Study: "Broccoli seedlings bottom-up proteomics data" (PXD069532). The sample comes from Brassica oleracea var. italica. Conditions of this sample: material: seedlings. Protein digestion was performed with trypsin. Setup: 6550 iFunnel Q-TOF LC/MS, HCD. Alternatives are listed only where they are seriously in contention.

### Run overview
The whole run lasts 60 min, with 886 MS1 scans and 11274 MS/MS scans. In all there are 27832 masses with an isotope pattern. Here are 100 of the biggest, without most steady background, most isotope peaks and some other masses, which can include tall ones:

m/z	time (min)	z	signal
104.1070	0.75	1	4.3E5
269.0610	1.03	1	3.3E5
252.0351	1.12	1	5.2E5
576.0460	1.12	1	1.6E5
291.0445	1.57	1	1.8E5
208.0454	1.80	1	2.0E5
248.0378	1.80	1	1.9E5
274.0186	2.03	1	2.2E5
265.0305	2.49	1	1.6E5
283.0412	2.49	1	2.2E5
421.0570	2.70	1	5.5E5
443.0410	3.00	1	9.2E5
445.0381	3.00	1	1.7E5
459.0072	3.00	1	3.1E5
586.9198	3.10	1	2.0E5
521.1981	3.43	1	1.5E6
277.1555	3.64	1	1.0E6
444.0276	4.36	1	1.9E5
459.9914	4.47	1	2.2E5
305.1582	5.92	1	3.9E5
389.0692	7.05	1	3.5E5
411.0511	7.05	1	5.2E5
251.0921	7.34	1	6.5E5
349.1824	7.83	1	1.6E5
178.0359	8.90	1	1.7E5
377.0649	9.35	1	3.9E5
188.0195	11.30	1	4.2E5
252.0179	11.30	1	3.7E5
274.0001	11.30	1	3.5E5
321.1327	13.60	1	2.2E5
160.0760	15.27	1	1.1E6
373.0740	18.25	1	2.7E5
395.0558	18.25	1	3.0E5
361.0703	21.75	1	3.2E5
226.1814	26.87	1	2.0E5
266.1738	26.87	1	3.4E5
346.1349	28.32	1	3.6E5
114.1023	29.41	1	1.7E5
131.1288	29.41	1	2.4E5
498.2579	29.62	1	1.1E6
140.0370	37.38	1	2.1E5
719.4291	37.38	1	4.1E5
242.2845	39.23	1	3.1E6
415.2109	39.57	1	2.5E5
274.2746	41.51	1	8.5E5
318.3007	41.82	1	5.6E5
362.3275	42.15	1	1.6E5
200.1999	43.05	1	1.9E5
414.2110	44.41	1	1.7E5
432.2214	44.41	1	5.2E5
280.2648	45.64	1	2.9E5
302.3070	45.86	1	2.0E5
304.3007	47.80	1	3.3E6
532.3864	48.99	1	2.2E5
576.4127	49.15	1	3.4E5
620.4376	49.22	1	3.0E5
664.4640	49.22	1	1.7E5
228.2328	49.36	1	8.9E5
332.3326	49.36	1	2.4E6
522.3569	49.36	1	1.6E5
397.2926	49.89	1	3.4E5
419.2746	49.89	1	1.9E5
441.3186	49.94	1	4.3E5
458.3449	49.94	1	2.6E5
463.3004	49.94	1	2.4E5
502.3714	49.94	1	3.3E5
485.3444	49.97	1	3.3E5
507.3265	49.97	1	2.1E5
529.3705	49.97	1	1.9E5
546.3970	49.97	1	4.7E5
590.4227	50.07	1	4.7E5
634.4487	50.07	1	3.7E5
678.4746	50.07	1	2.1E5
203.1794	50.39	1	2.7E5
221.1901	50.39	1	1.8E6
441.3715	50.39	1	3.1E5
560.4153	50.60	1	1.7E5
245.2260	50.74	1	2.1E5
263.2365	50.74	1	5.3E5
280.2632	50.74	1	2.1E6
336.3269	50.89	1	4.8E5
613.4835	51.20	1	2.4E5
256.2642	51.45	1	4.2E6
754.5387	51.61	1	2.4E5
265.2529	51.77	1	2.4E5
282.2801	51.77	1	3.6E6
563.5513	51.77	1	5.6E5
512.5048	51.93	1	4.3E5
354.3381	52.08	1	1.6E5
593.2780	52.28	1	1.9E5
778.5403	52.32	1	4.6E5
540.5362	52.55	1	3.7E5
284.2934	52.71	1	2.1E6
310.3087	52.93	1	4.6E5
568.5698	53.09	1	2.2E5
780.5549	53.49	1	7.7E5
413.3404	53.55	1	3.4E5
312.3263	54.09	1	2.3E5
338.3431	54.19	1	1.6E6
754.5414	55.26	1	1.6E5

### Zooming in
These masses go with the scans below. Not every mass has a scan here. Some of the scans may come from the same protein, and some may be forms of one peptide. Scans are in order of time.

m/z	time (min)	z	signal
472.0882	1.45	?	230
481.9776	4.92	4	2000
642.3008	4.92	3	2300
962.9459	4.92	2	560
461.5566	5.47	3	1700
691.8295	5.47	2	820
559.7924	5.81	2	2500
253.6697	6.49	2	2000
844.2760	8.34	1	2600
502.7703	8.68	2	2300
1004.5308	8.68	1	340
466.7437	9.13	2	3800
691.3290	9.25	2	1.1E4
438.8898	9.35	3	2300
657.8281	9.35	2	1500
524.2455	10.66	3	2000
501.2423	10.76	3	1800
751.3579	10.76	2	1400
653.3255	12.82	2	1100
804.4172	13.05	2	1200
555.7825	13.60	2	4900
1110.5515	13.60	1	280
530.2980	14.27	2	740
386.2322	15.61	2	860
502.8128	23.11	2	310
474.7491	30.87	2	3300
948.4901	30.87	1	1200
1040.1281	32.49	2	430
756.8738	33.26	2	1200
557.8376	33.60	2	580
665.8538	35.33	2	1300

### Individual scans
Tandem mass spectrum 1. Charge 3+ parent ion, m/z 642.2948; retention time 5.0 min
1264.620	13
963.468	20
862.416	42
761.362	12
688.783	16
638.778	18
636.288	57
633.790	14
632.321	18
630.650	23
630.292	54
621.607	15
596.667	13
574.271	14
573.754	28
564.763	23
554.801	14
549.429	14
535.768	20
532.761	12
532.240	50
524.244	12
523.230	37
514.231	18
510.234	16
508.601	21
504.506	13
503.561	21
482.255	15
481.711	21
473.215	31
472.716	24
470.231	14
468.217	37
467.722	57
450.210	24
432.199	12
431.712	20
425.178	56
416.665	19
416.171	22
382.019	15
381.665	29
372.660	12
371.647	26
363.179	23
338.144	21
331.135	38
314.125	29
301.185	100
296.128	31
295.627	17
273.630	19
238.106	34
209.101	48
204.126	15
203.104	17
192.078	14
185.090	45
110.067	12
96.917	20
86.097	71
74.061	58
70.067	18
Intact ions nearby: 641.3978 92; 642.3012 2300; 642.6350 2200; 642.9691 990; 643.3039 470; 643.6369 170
Ions assigned:
- 74.061: y1++
- 301.185: y3+
- 632.321: y6+
- 761.362: y7+
- 862.416: y8+
- 431.712: y8++
- 963.468: y9+
- 1264.620: y12+
- 209.101: b2+
- 338.144: b3+
- 331.135: b6++
- 381.665: b7++
- 425.178: b8++
- 481.711: b9++
- 532.240: b10++
- 372.660: b7-H2O++
- 416.171: b8-H2O++
- 472.716: b9-H2O++
- 523.230: b10-H2O++
- 573.754: b11-H2O++
- 636.288: p-H2O+++
- 70.067: imm P
- 86.097: imm L/I
Sequence: AHEAHDTSLTTETTEPGK
Posterior probability: 99%

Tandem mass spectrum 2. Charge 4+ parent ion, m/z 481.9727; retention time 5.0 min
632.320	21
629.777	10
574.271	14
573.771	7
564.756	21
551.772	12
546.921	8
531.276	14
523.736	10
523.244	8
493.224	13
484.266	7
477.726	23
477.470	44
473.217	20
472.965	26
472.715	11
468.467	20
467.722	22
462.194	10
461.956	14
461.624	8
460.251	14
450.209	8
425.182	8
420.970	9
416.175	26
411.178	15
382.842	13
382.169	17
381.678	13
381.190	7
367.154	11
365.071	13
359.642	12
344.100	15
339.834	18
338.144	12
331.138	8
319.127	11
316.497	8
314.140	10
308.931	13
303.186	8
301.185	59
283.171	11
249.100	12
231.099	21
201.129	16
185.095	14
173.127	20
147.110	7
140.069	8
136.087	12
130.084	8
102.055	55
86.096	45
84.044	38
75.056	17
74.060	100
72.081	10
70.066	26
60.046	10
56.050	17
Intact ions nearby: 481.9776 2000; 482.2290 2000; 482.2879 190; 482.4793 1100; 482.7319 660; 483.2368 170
Same neutral mass as scan 1, at another charge and at about the same time. Recurring here: scan 1's b3+, b6++, b8++, y1++, y3+ and y6+.
Ions assigned:
- 147.110: y1+
- 74.060: y1++
- 301.185: y3+
- 531.276: y5+
- 632.320: y6+
- 381.190: y7++
- 338.144: b3+
- 331.138: b6++
- 425.182: b8++
- 130.084: y1-NH3+
- 416.175: b8-H2O++
- 472.715: b9-H2O++
- 523.244: b10-H2O++
- 573.771: b11-H2O++
- 477.470: p-H2O++++
- 477.726: p-NH3++++
- 70.066: imm P
- 84.044: imm E-H2O
- 86.096: imm L/I
- 102.055: imm E
Sequence: AHEAHDTSLTTETTEPGK
Posterior probability: 90%

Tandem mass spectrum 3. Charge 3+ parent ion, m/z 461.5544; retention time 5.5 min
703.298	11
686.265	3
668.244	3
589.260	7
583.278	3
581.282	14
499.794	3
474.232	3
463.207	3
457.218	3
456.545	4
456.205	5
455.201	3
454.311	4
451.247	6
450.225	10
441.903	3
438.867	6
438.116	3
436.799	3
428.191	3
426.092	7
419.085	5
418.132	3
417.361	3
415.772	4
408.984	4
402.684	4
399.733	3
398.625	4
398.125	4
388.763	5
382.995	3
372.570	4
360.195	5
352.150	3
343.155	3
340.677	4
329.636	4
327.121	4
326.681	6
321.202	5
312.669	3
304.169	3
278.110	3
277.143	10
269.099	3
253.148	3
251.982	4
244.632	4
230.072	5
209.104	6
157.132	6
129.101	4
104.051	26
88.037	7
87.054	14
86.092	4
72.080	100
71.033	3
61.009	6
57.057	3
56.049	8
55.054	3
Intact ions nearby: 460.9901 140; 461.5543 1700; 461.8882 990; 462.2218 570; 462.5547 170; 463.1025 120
Ions assigned:
- 360.195: y3+
- 474.232: y4+
- 589.260: y5+
- 703.298: y6+
- 352.150: y6++
- 209.104: b2+
- 581.282: b5+
- 340.677: b6++
- 457.218: y4-NH3+
- 686.265: y6-NH3+
- 343.155: y6-H2O++
- 304.169: b3-H2O+
- 72.080: imm V
- 86.092: imm L/I
- 87.054: imm N
- 104.051: imm M
Sequence: AHIQMVNDNGQR
Posterior probability: 90%

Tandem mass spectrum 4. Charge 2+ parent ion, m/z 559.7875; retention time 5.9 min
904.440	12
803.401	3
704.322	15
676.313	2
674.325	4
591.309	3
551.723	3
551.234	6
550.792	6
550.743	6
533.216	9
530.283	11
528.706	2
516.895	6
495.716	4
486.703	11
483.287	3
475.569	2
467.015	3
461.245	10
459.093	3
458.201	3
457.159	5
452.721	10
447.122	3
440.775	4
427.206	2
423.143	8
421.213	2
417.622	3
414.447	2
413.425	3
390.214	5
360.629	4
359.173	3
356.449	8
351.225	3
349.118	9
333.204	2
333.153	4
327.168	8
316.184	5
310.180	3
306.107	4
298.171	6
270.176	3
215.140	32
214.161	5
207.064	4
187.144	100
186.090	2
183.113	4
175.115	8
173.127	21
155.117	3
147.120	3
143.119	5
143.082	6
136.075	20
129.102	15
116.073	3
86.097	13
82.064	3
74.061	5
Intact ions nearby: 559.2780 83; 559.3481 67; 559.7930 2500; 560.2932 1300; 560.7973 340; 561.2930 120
Ions assigned:
- 175.115: y1+
- 390.214: y3+
- 461.245: y4+
- 704.322: y6+
- 803.401: y7+
- 904.440: y8+
- 452.721: y8++
- 215.140: b2+
- 316.184: b3+
- 298.171: b3-H2O+
- 74.061: a1+
- 187.144: a2+
- 550.792: p-H2O++
- 86.097: imm L/I
Sequence: TITVNEAQSR
Posterior probability: 95%

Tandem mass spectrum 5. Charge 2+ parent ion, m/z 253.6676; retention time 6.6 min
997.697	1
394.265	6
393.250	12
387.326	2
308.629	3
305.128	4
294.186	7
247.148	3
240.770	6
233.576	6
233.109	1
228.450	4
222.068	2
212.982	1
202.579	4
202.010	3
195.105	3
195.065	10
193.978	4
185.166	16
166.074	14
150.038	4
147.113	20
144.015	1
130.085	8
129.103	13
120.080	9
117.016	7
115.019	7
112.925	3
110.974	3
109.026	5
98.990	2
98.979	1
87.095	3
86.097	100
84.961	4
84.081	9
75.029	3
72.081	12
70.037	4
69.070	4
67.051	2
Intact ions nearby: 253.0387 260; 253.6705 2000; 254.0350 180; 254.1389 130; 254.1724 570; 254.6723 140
Ions assigned: no assignments
Sequence: unknown

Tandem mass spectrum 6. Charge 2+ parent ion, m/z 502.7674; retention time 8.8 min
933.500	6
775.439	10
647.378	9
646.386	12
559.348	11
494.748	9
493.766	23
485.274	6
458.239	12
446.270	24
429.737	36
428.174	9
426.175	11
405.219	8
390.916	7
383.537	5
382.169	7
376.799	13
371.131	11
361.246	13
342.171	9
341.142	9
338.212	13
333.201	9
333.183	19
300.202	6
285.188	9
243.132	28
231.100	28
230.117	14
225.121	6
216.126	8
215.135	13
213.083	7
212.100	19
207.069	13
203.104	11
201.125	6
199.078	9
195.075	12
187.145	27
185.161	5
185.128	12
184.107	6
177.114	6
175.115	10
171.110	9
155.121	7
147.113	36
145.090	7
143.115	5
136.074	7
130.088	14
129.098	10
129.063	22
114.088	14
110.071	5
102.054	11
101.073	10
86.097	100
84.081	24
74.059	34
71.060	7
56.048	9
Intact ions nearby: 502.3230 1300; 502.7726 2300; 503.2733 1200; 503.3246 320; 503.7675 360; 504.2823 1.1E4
Ions assigned:
- 333.183: y3+
- 446.270: y4+
- 559.348: y5+
- 646.386: y6+
- 775.439: y7+
- 933.500: y9+
- 230.117: b3+
- 429.737: y8-H2O++
- 458.239: y9-H2O++
- 212.100: b3-H2O+
- 341.142: b4-H2O+
- 428.174: b5-H2O+
- 101.073: a2+
- 493.766: p-H2O++
- 74.059: imm T
- 86.097: imm L/I
- 102.054: imm E
Sequence: AGTESIISAR
Posterior probability: 99%

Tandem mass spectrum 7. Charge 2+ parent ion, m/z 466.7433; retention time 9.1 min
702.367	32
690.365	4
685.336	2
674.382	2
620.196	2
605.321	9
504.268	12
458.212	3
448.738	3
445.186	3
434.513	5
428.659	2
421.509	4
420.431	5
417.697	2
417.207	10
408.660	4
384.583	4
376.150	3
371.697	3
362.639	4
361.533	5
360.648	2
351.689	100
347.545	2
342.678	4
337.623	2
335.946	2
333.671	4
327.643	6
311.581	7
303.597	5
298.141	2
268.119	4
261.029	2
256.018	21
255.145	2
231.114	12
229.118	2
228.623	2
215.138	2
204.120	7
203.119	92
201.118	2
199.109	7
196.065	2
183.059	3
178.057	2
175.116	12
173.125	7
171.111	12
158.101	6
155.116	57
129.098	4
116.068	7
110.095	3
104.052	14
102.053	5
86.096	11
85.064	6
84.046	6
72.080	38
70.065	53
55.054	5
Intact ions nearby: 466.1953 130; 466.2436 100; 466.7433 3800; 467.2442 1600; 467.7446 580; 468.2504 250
Ions assigned:
- 175.116: y1+
- 504.268: y4+
- 605.321: y5+
- 702.367: y6+
- 351.689: y6++
- 417.207: y7++
- 231.114: b2+
- 685.336: y6-NH3+
- 342.678: y6-H2O++
- 203.119: a2+
- 173.125: int(SL-CO)
- 201.118: int(SL)
- 70.065: imm P
- 72.080: imm V
- 86.096: imm L/I
- 102.053: imm E
- 104.052: imm M
Sequence: VMPTSLER
Posterior probability: 95%

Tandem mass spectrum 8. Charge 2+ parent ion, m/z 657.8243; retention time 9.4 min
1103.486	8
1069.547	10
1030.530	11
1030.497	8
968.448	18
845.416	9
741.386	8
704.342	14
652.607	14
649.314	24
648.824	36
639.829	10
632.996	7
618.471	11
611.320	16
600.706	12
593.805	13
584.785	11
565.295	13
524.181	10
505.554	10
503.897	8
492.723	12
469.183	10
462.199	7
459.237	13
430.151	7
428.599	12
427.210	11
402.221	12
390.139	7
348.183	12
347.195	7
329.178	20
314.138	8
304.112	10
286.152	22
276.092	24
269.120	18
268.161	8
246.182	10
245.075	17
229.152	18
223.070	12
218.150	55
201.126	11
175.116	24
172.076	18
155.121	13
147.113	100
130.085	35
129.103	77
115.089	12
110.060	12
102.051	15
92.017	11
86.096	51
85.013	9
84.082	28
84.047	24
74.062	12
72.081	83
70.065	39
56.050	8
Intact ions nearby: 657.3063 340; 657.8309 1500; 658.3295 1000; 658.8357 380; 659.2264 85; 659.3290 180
Ions assigned:
- 147.113: y1+
- 218.150: y2+
- 347.195: y3+
- 704.342: y6+
- 286.152: b2+
- 611.320: b5+
- 584.785: b10++
- 129.103: y1-H2O+
- 130.085: y1-NH3+
- 201.126: y2-NH3+
- 329.178: y3-H2O+
- 269.120: b2-NH3+
- 648.824: p-H2O++
- 649.314: p-NH3++
- 70.065: imm P
- 84.082: imm K-NH3
- 86.096: imm L/I
Sequence: ERIPDELDEAK
Posterior probability: 95%

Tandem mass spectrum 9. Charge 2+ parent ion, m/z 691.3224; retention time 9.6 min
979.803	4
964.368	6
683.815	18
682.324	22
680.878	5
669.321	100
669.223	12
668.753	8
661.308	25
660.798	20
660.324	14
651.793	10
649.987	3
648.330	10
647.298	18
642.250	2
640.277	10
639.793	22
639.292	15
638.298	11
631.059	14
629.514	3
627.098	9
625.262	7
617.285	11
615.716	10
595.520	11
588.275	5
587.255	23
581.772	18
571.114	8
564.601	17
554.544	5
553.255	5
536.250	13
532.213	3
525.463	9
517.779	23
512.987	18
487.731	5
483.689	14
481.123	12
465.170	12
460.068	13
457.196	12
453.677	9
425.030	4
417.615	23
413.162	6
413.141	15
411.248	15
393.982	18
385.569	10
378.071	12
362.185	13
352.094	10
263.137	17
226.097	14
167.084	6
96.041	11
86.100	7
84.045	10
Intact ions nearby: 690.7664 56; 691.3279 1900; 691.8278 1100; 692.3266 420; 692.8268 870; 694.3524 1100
Ions assigned: no assignments
Sequence: no peptide assigned

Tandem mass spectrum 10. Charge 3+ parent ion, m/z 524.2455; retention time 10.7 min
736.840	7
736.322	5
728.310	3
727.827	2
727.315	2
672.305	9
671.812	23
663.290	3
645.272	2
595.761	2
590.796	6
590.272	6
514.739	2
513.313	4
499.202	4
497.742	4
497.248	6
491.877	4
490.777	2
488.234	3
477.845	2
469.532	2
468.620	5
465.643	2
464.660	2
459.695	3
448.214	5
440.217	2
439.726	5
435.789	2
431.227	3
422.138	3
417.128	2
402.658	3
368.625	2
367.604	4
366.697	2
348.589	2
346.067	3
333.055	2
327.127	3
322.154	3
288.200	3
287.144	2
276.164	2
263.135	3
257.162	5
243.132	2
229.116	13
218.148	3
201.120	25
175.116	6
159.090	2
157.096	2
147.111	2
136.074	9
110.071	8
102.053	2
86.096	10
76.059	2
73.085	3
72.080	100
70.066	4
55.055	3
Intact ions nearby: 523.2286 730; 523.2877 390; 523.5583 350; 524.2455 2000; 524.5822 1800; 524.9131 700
Ions assigned:
- 175.116: y1+
- 288.200: y2+
- 513.313: y4+
- 257.162: y4++
- 439.726: y7++
- 497.248: y8++
- 590.272: y9++
- 671.812: y10++
- 736.322: y11++
- 229.116: b2+
- 431.227: y7-NH3++
- 488.234: y8-H2O++
- 663.290: y10-NH3++
- 727.315: y11-H2O++
- 727.827: y11-NH3++
- 201.120: a2+
- 70.066: imm P
- 72.080: imm V
- 86.096: imm L/I
- 102.053: imm E
- 110.071: imm H
- 136.074: imm Y
- 159.090: imm W
- 73.085: imm V 13C
Sequence: VEYWDHNNPQIR
Posterior probability: 95%

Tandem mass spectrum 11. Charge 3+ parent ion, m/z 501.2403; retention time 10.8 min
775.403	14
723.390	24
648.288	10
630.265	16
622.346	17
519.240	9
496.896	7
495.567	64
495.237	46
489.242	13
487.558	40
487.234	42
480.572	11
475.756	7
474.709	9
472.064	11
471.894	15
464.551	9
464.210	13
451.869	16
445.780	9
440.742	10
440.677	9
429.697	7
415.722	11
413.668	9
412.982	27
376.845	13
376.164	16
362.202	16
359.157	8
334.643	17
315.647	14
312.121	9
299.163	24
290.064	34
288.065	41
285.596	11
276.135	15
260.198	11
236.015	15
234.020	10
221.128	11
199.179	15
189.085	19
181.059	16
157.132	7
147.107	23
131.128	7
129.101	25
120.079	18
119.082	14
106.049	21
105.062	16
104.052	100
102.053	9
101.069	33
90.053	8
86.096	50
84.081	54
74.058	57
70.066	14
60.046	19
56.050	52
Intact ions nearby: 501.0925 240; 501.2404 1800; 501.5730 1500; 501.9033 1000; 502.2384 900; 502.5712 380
Ions assigned:
- 260.198: y2+
- 622.346: y5+
- 723.390: y6+
- 362.202: y6++
- 648.288: b6+
- 440.677: b8++
- 129.101: y1-H2O+
- 630.265: b6-H2O+
- 495.237: p-H2O+++
- 495.567: p-NH3+++
- 464.210: int(TSFQ)
- 84.081: imm K-NH3
- 86.096: imm L/I
- 101.069: imm Q
- 102.053: imm E
- 104.052: imm M
- 120.079: imm F
Sequence: TKEDSSMTSFQIK
Posterior probability: 90%

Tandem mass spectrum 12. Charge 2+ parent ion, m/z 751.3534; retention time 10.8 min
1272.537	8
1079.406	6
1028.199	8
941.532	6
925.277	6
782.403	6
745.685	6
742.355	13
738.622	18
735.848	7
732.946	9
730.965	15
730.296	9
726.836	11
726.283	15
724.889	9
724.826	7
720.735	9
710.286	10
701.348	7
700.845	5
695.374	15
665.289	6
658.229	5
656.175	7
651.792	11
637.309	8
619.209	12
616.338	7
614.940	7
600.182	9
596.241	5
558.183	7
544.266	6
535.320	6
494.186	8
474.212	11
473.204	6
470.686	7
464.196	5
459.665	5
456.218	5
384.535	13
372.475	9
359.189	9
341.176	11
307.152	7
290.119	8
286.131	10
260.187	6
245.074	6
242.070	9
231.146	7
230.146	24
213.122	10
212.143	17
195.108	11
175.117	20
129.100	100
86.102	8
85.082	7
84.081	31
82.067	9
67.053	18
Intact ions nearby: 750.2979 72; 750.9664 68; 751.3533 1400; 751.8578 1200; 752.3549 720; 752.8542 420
Ions assigned:
- 535.320: y4+
- 700.845: y12++
- 230.146: b2+
- 359.189: b3+
- 474.212: b4+
- 129.100: y1-H2O+
- 212.143: b2-H2O+
- 213.122: b2-NH3+
- 341.176: b3-H2O+
- 742.355: p-H2O++
- 84.081: imm K-NH3
- 701.348: y12++ 13C
Sequence: TKEDSSMTSFQIK
Posterior probability: 90%

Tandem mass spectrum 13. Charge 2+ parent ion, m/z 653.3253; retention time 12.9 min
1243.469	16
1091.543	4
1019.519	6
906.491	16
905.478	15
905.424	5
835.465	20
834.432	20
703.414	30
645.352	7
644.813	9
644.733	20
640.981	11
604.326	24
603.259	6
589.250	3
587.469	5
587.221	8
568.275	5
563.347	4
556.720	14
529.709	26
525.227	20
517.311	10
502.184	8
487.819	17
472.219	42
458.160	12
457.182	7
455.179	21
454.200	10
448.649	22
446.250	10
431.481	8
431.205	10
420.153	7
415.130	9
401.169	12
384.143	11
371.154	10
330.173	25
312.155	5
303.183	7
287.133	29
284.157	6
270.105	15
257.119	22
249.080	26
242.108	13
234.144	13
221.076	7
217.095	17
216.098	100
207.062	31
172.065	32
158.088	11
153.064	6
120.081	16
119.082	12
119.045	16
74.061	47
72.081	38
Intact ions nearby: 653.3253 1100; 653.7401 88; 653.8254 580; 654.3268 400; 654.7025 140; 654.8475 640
Ions assigned:
- 303.183: y3+
- 517.311: y5+
- 703.414: y7+
- 905.478: y9+
- 1019.519: y10+
- 216.098: b2+
- 287.133: b3+
- 472.219: b5+
- 603.259: b6+
- 270.105: b3-NH3+
- 454.200: b5-H2O+
- 74.061: a1+
- 644.813: p-NH3++
- 72.081: imm V
Sequence: TNANAMVSTLAGR
Posterior probability: 99%

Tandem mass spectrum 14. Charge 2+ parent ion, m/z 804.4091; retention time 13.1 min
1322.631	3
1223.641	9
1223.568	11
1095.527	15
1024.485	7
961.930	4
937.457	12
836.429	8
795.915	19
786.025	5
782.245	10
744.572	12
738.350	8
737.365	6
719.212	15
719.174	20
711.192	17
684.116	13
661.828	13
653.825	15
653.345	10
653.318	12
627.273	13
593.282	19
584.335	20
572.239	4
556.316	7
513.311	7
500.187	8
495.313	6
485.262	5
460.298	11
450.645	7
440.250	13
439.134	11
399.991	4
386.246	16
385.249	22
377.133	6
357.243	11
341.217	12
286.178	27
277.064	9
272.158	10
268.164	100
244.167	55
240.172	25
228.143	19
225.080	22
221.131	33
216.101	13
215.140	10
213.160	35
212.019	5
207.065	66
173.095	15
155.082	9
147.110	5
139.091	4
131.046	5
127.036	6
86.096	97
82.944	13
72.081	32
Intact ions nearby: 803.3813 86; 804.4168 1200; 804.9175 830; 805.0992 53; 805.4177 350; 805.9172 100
Ions assigned:
- 147.110: y1+
- 244.167: y2+
- 836.429: y7+
- 937.457: y8+
- 1024.485: y9+
- 1095.527: y10+
- 1223.568: y11+
- 661.828: y12++
- 173.095: b2+
- 286.178: b3+
- 385.249: b4+
- 513.311: b5+
- 584.335: b6+
- 653.318: y12-NH3++
- 155.082: b2-H2O+
- 268.164: b3-H2O+
- 795.915: p-NH3++
- 213.160: int(IV)
- 341.217: int(IVQ)
- 72.081: imm V
- 86.096: imm L/I
- 653.825: y12-NH3++ 13C
Sequence: ATIVQASTVYNDTPK
Posterior probability: 99%

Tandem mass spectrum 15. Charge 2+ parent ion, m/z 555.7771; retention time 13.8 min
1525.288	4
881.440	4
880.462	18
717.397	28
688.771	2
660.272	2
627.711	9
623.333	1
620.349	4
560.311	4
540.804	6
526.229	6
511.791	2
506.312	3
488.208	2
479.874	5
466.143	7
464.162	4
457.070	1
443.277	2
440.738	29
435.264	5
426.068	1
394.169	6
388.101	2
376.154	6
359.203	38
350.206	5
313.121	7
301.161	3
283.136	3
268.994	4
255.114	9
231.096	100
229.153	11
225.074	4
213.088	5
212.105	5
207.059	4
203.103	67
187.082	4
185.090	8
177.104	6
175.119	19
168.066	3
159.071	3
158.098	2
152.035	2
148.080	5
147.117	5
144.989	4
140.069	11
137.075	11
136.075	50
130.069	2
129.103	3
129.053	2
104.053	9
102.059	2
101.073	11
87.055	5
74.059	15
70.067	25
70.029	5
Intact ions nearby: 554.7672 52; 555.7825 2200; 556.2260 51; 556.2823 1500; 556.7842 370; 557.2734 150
Ions assigned:
- 175.119: y1+
- 435.264: y3+
- 506.312: y4+
- 620.349: y5+
- 717.397: y6+
- 359.203: y6++
- 880.462: y7+
- 440.738: y7++
- 231.096: b2+
- 394.169: b3+
- 213.088: b2-H2O+
- 376.154: b3-H2O+
- 74.059: a1+
- 203.103: a2+
- 70.067: imm P
- 87.055: imm N
- 136.075: imm Y
Sequence: TEYPNAFIR
Posterior probability: 99%

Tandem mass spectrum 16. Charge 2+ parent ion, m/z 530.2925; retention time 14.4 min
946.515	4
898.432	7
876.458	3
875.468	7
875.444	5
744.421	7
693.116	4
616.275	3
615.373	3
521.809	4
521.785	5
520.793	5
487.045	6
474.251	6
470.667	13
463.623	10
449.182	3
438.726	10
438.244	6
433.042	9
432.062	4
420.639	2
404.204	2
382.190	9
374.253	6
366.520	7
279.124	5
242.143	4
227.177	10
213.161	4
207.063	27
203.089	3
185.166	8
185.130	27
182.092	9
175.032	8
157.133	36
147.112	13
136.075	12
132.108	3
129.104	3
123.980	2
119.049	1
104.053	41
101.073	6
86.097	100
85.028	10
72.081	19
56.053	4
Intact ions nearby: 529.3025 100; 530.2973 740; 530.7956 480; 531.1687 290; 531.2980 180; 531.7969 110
Ions assigned:
- 147.112: y1+
- 615.373: y5+
- 744.421: y6+
- 875.468: y7+
- 438.244: y7++
- 946.515: y8+
- 185.130: b2+
- 129.104: y1-H2O+
- 157.133: a2+
- 521.785: p-NH3++
- 86.097: imm L/I
- 104.053: imm M
Sequence: LAMEQINLK
Posterior probability: 80%

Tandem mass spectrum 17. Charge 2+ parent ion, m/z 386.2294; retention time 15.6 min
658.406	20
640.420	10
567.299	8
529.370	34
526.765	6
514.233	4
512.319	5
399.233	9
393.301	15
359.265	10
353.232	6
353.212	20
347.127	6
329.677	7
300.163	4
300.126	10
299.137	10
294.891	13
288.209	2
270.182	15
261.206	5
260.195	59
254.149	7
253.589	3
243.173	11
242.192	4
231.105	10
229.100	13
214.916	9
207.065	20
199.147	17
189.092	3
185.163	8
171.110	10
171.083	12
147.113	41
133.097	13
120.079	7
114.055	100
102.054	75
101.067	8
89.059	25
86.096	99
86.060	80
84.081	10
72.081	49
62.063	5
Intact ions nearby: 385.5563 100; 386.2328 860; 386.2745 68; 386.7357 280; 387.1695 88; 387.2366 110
Ions assigned:
- 147.113: y1+
- 260.195: y2+
- 359.265: y3+
- 529.370: y5+
- 658.406: y6+
- 114.055: b1+
- 243.173: y2-NH3+
- 86.060: a1+
- 270.182: int(GIV)
- 72.081: imm V
- 84.081: imm K-NH3
- 86.096: imm L/I
- 102.054: imm E
Sequence: (ac)-AEGIVLK
Posterior probability: 45%
Close rivals: (ac)-AEGLVLK, probability 45%

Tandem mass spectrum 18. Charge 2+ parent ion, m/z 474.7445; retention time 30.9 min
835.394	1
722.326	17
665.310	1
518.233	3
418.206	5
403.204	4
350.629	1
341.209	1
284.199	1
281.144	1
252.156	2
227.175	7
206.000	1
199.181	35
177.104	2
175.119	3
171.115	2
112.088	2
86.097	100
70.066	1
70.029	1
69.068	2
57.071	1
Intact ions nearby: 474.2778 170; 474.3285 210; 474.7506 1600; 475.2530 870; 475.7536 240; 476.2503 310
Ions assigned:
- 175.119: y1+
- 403.204: y3+
- 518.233: y4+
- 665.310: y5+
- 722.326: y6+
- 835.394: y7+
- 418.206: y7++
- 227.175: b2+
- 284.199: b3+
- 199.181: a2+
- 86.097: imm L/I
- 112.088: imm R-NH3
Sequence: IIGFDNNR
Posterior probability: 99%

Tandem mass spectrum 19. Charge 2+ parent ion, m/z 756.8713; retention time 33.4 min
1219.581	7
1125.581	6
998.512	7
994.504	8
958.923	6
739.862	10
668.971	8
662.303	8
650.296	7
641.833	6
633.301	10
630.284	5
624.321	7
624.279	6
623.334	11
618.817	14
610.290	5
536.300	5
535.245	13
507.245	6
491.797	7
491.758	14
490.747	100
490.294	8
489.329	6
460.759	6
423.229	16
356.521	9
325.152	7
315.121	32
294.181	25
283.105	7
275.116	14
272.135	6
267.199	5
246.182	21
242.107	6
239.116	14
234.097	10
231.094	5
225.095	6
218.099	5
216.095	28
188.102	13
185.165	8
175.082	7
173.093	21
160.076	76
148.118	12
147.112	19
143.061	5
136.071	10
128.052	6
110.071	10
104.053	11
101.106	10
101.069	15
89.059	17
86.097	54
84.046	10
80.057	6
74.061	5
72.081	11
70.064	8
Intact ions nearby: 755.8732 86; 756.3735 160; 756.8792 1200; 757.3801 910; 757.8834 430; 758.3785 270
Ions assigned:
- 147.112: y1+
- 294.181: y2+
- 423.229: y3+
- 536.300: y4+
- 1125.581: y8+
- 173.093: b2+
- 1219.581: b10+
- 490.747: y7-NH3++
- 618.817: y9-NH3++
- 74.061: imm T
- 86.097: imm L/I
- 101.106: imm K
Sequence: ATSQQFQWIEFK
Posterior probability: 99%

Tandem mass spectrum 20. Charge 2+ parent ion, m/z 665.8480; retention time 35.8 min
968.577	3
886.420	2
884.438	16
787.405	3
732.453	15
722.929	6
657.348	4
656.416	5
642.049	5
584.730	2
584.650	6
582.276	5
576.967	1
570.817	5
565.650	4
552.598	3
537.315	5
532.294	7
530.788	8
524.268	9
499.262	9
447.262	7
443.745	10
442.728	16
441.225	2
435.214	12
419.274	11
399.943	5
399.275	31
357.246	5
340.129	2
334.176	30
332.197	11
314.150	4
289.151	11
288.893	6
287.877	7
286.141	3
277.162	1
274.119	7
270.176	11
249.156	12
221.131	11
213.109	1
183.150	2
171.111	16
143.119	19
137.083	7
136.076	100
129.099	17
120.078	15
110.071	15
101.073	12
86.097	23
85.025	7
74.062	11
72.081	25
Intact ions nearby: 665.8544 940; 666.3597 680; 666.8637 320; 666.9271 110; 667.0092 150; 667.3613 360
Ions assigned:
- 787.405: y7+
- 884.438: y8+
- 442.728: y8++
- 499.262: y9++
- 171.111: b2+
- 334.176: b3+
- 447.262: b4+
- 143.119: a2+
- 657.348: p-NH3++
- 86.097: imm L/I
- 120.078: imm F
- 136.076: imm Y
Sequence: GLYLPSFFSTAK
Posterior probability: 90%

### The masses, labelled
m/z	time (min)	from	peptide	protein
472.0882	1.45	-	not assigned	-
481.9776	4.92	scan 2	AHEAHDTSLTTETTEPGK	Oleosin (A0A3P6DNC8)
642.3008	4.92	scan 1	AHEAHDTSLTTETTEPGK	Oleosin (A0A3P6DNC8)
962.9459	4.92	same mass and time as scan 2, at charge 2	AHEAHDTSLTTETTEPGK	Oleosin (A0A3P6DNC8)
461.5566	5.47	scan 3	AHIQMVNDNGQR	11S globulin (A0A3P6F2H2)
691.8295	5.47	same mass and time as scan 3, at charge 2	AHIQMVNDNGQR	11S globulin (A0A3P6F2H2)
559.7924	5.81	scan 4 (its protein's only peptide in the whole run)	TITVNEAQSR	RRM domain-containing protein (A0A3P6BH77) (rests on one peptide)
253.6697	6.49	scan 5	not assigned	-
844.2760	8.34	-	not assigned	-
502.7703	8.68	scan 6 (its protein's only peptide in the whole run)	AGTESIISAR	PLAT domain-containing protein (A0A3P6CDW0) (rests on one peptide)
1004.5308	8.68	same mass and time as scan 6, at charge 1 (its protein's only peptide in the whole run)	AGTESIISAR	PLAT domain-containing protein (A0A3P6CDW0) (rests on one peptide)
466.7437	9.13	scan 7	VMPTSLER	nitrilase (A0A3P6CLD7)
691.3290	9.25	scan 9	not assigned	-
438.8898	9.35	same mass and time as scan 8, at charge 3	ERIPDELDEAK	Oleosin (A0A3P6B831)
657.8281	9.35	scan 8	ERIPDELDEAK	Oleosin (A0A3P6B831)
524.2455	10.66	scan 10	VEYWDHNNPQIR	11S globulin (A0A3P6F8X0)
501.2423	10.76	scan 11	TKEDSSMTSFQIK	Uncharacterized protein (A0A3P6DF70)
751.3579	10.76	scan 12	TKEDSSMTSFQIK	Uncharacterized protein (A0A3P6DF70)
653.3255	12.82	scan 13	TNANAMVSTLAGR	11S globulin (A0A3P6F8X0)
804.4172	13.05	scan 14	ATIVQASTVYNDTPK	nitrilase (A0A3P6CLD7)
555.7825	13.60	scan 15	TEYPNAFIR	rbcS
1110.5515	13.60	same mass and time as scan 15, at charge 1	TEYPNAFIR	rbcS
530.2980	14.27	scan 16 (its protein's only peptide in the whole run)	LAMEQINLK (uncertain)	60S ribosomal protein L3 (A0A3P6E004), if the peptide is right (rests on one peptide)
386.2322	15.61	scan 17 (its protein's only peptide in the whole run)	(ac)-AEGIVLK (I or L uncertain)	Uncharacterized protein (A0A3P6FP97) (rests on one peptide)
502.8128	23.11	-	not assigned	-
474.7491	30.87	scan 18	IIGFDNNR	rbcS
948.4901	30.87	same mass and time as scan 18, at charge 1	IIGFDNNR	rbcS
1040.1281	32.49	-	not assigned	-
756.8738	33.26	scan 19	ATSQQFQWIEFK	11S globulin (A0A3P6F2H2)
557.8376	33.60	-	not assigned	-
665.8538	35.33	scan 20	GLYLPSFFSTAK	11S globulin (A0A3P6EW49)

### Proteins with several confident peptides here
- Scans 3 and 19: 2 peptides of 11S globulin (BOLC5T29001H, A0A3P6F2H2). These scans cover residues 355-366 and 390-401 of its 465 residues.
- Scans 7 and 14: 2 peptides of nitrilase (BOLC2T06793H, A0A3P6CLD7). These scans cover residues 37-51 and 163-170 of its 361 residues.
- Scans 10 and 13: 2 peptides of 11S globulin (BOLC1T01059H, A0A3P6F8X0). These scans cover residues 58-69 and 426-438 of its 490 residues.
- Scans 15 and 18: 2 peptides of Ribulose bisphosphate carboxylase small subunit (rbcS, A0A075M3S5). These scans cover residues 143-159 of its 177 residues.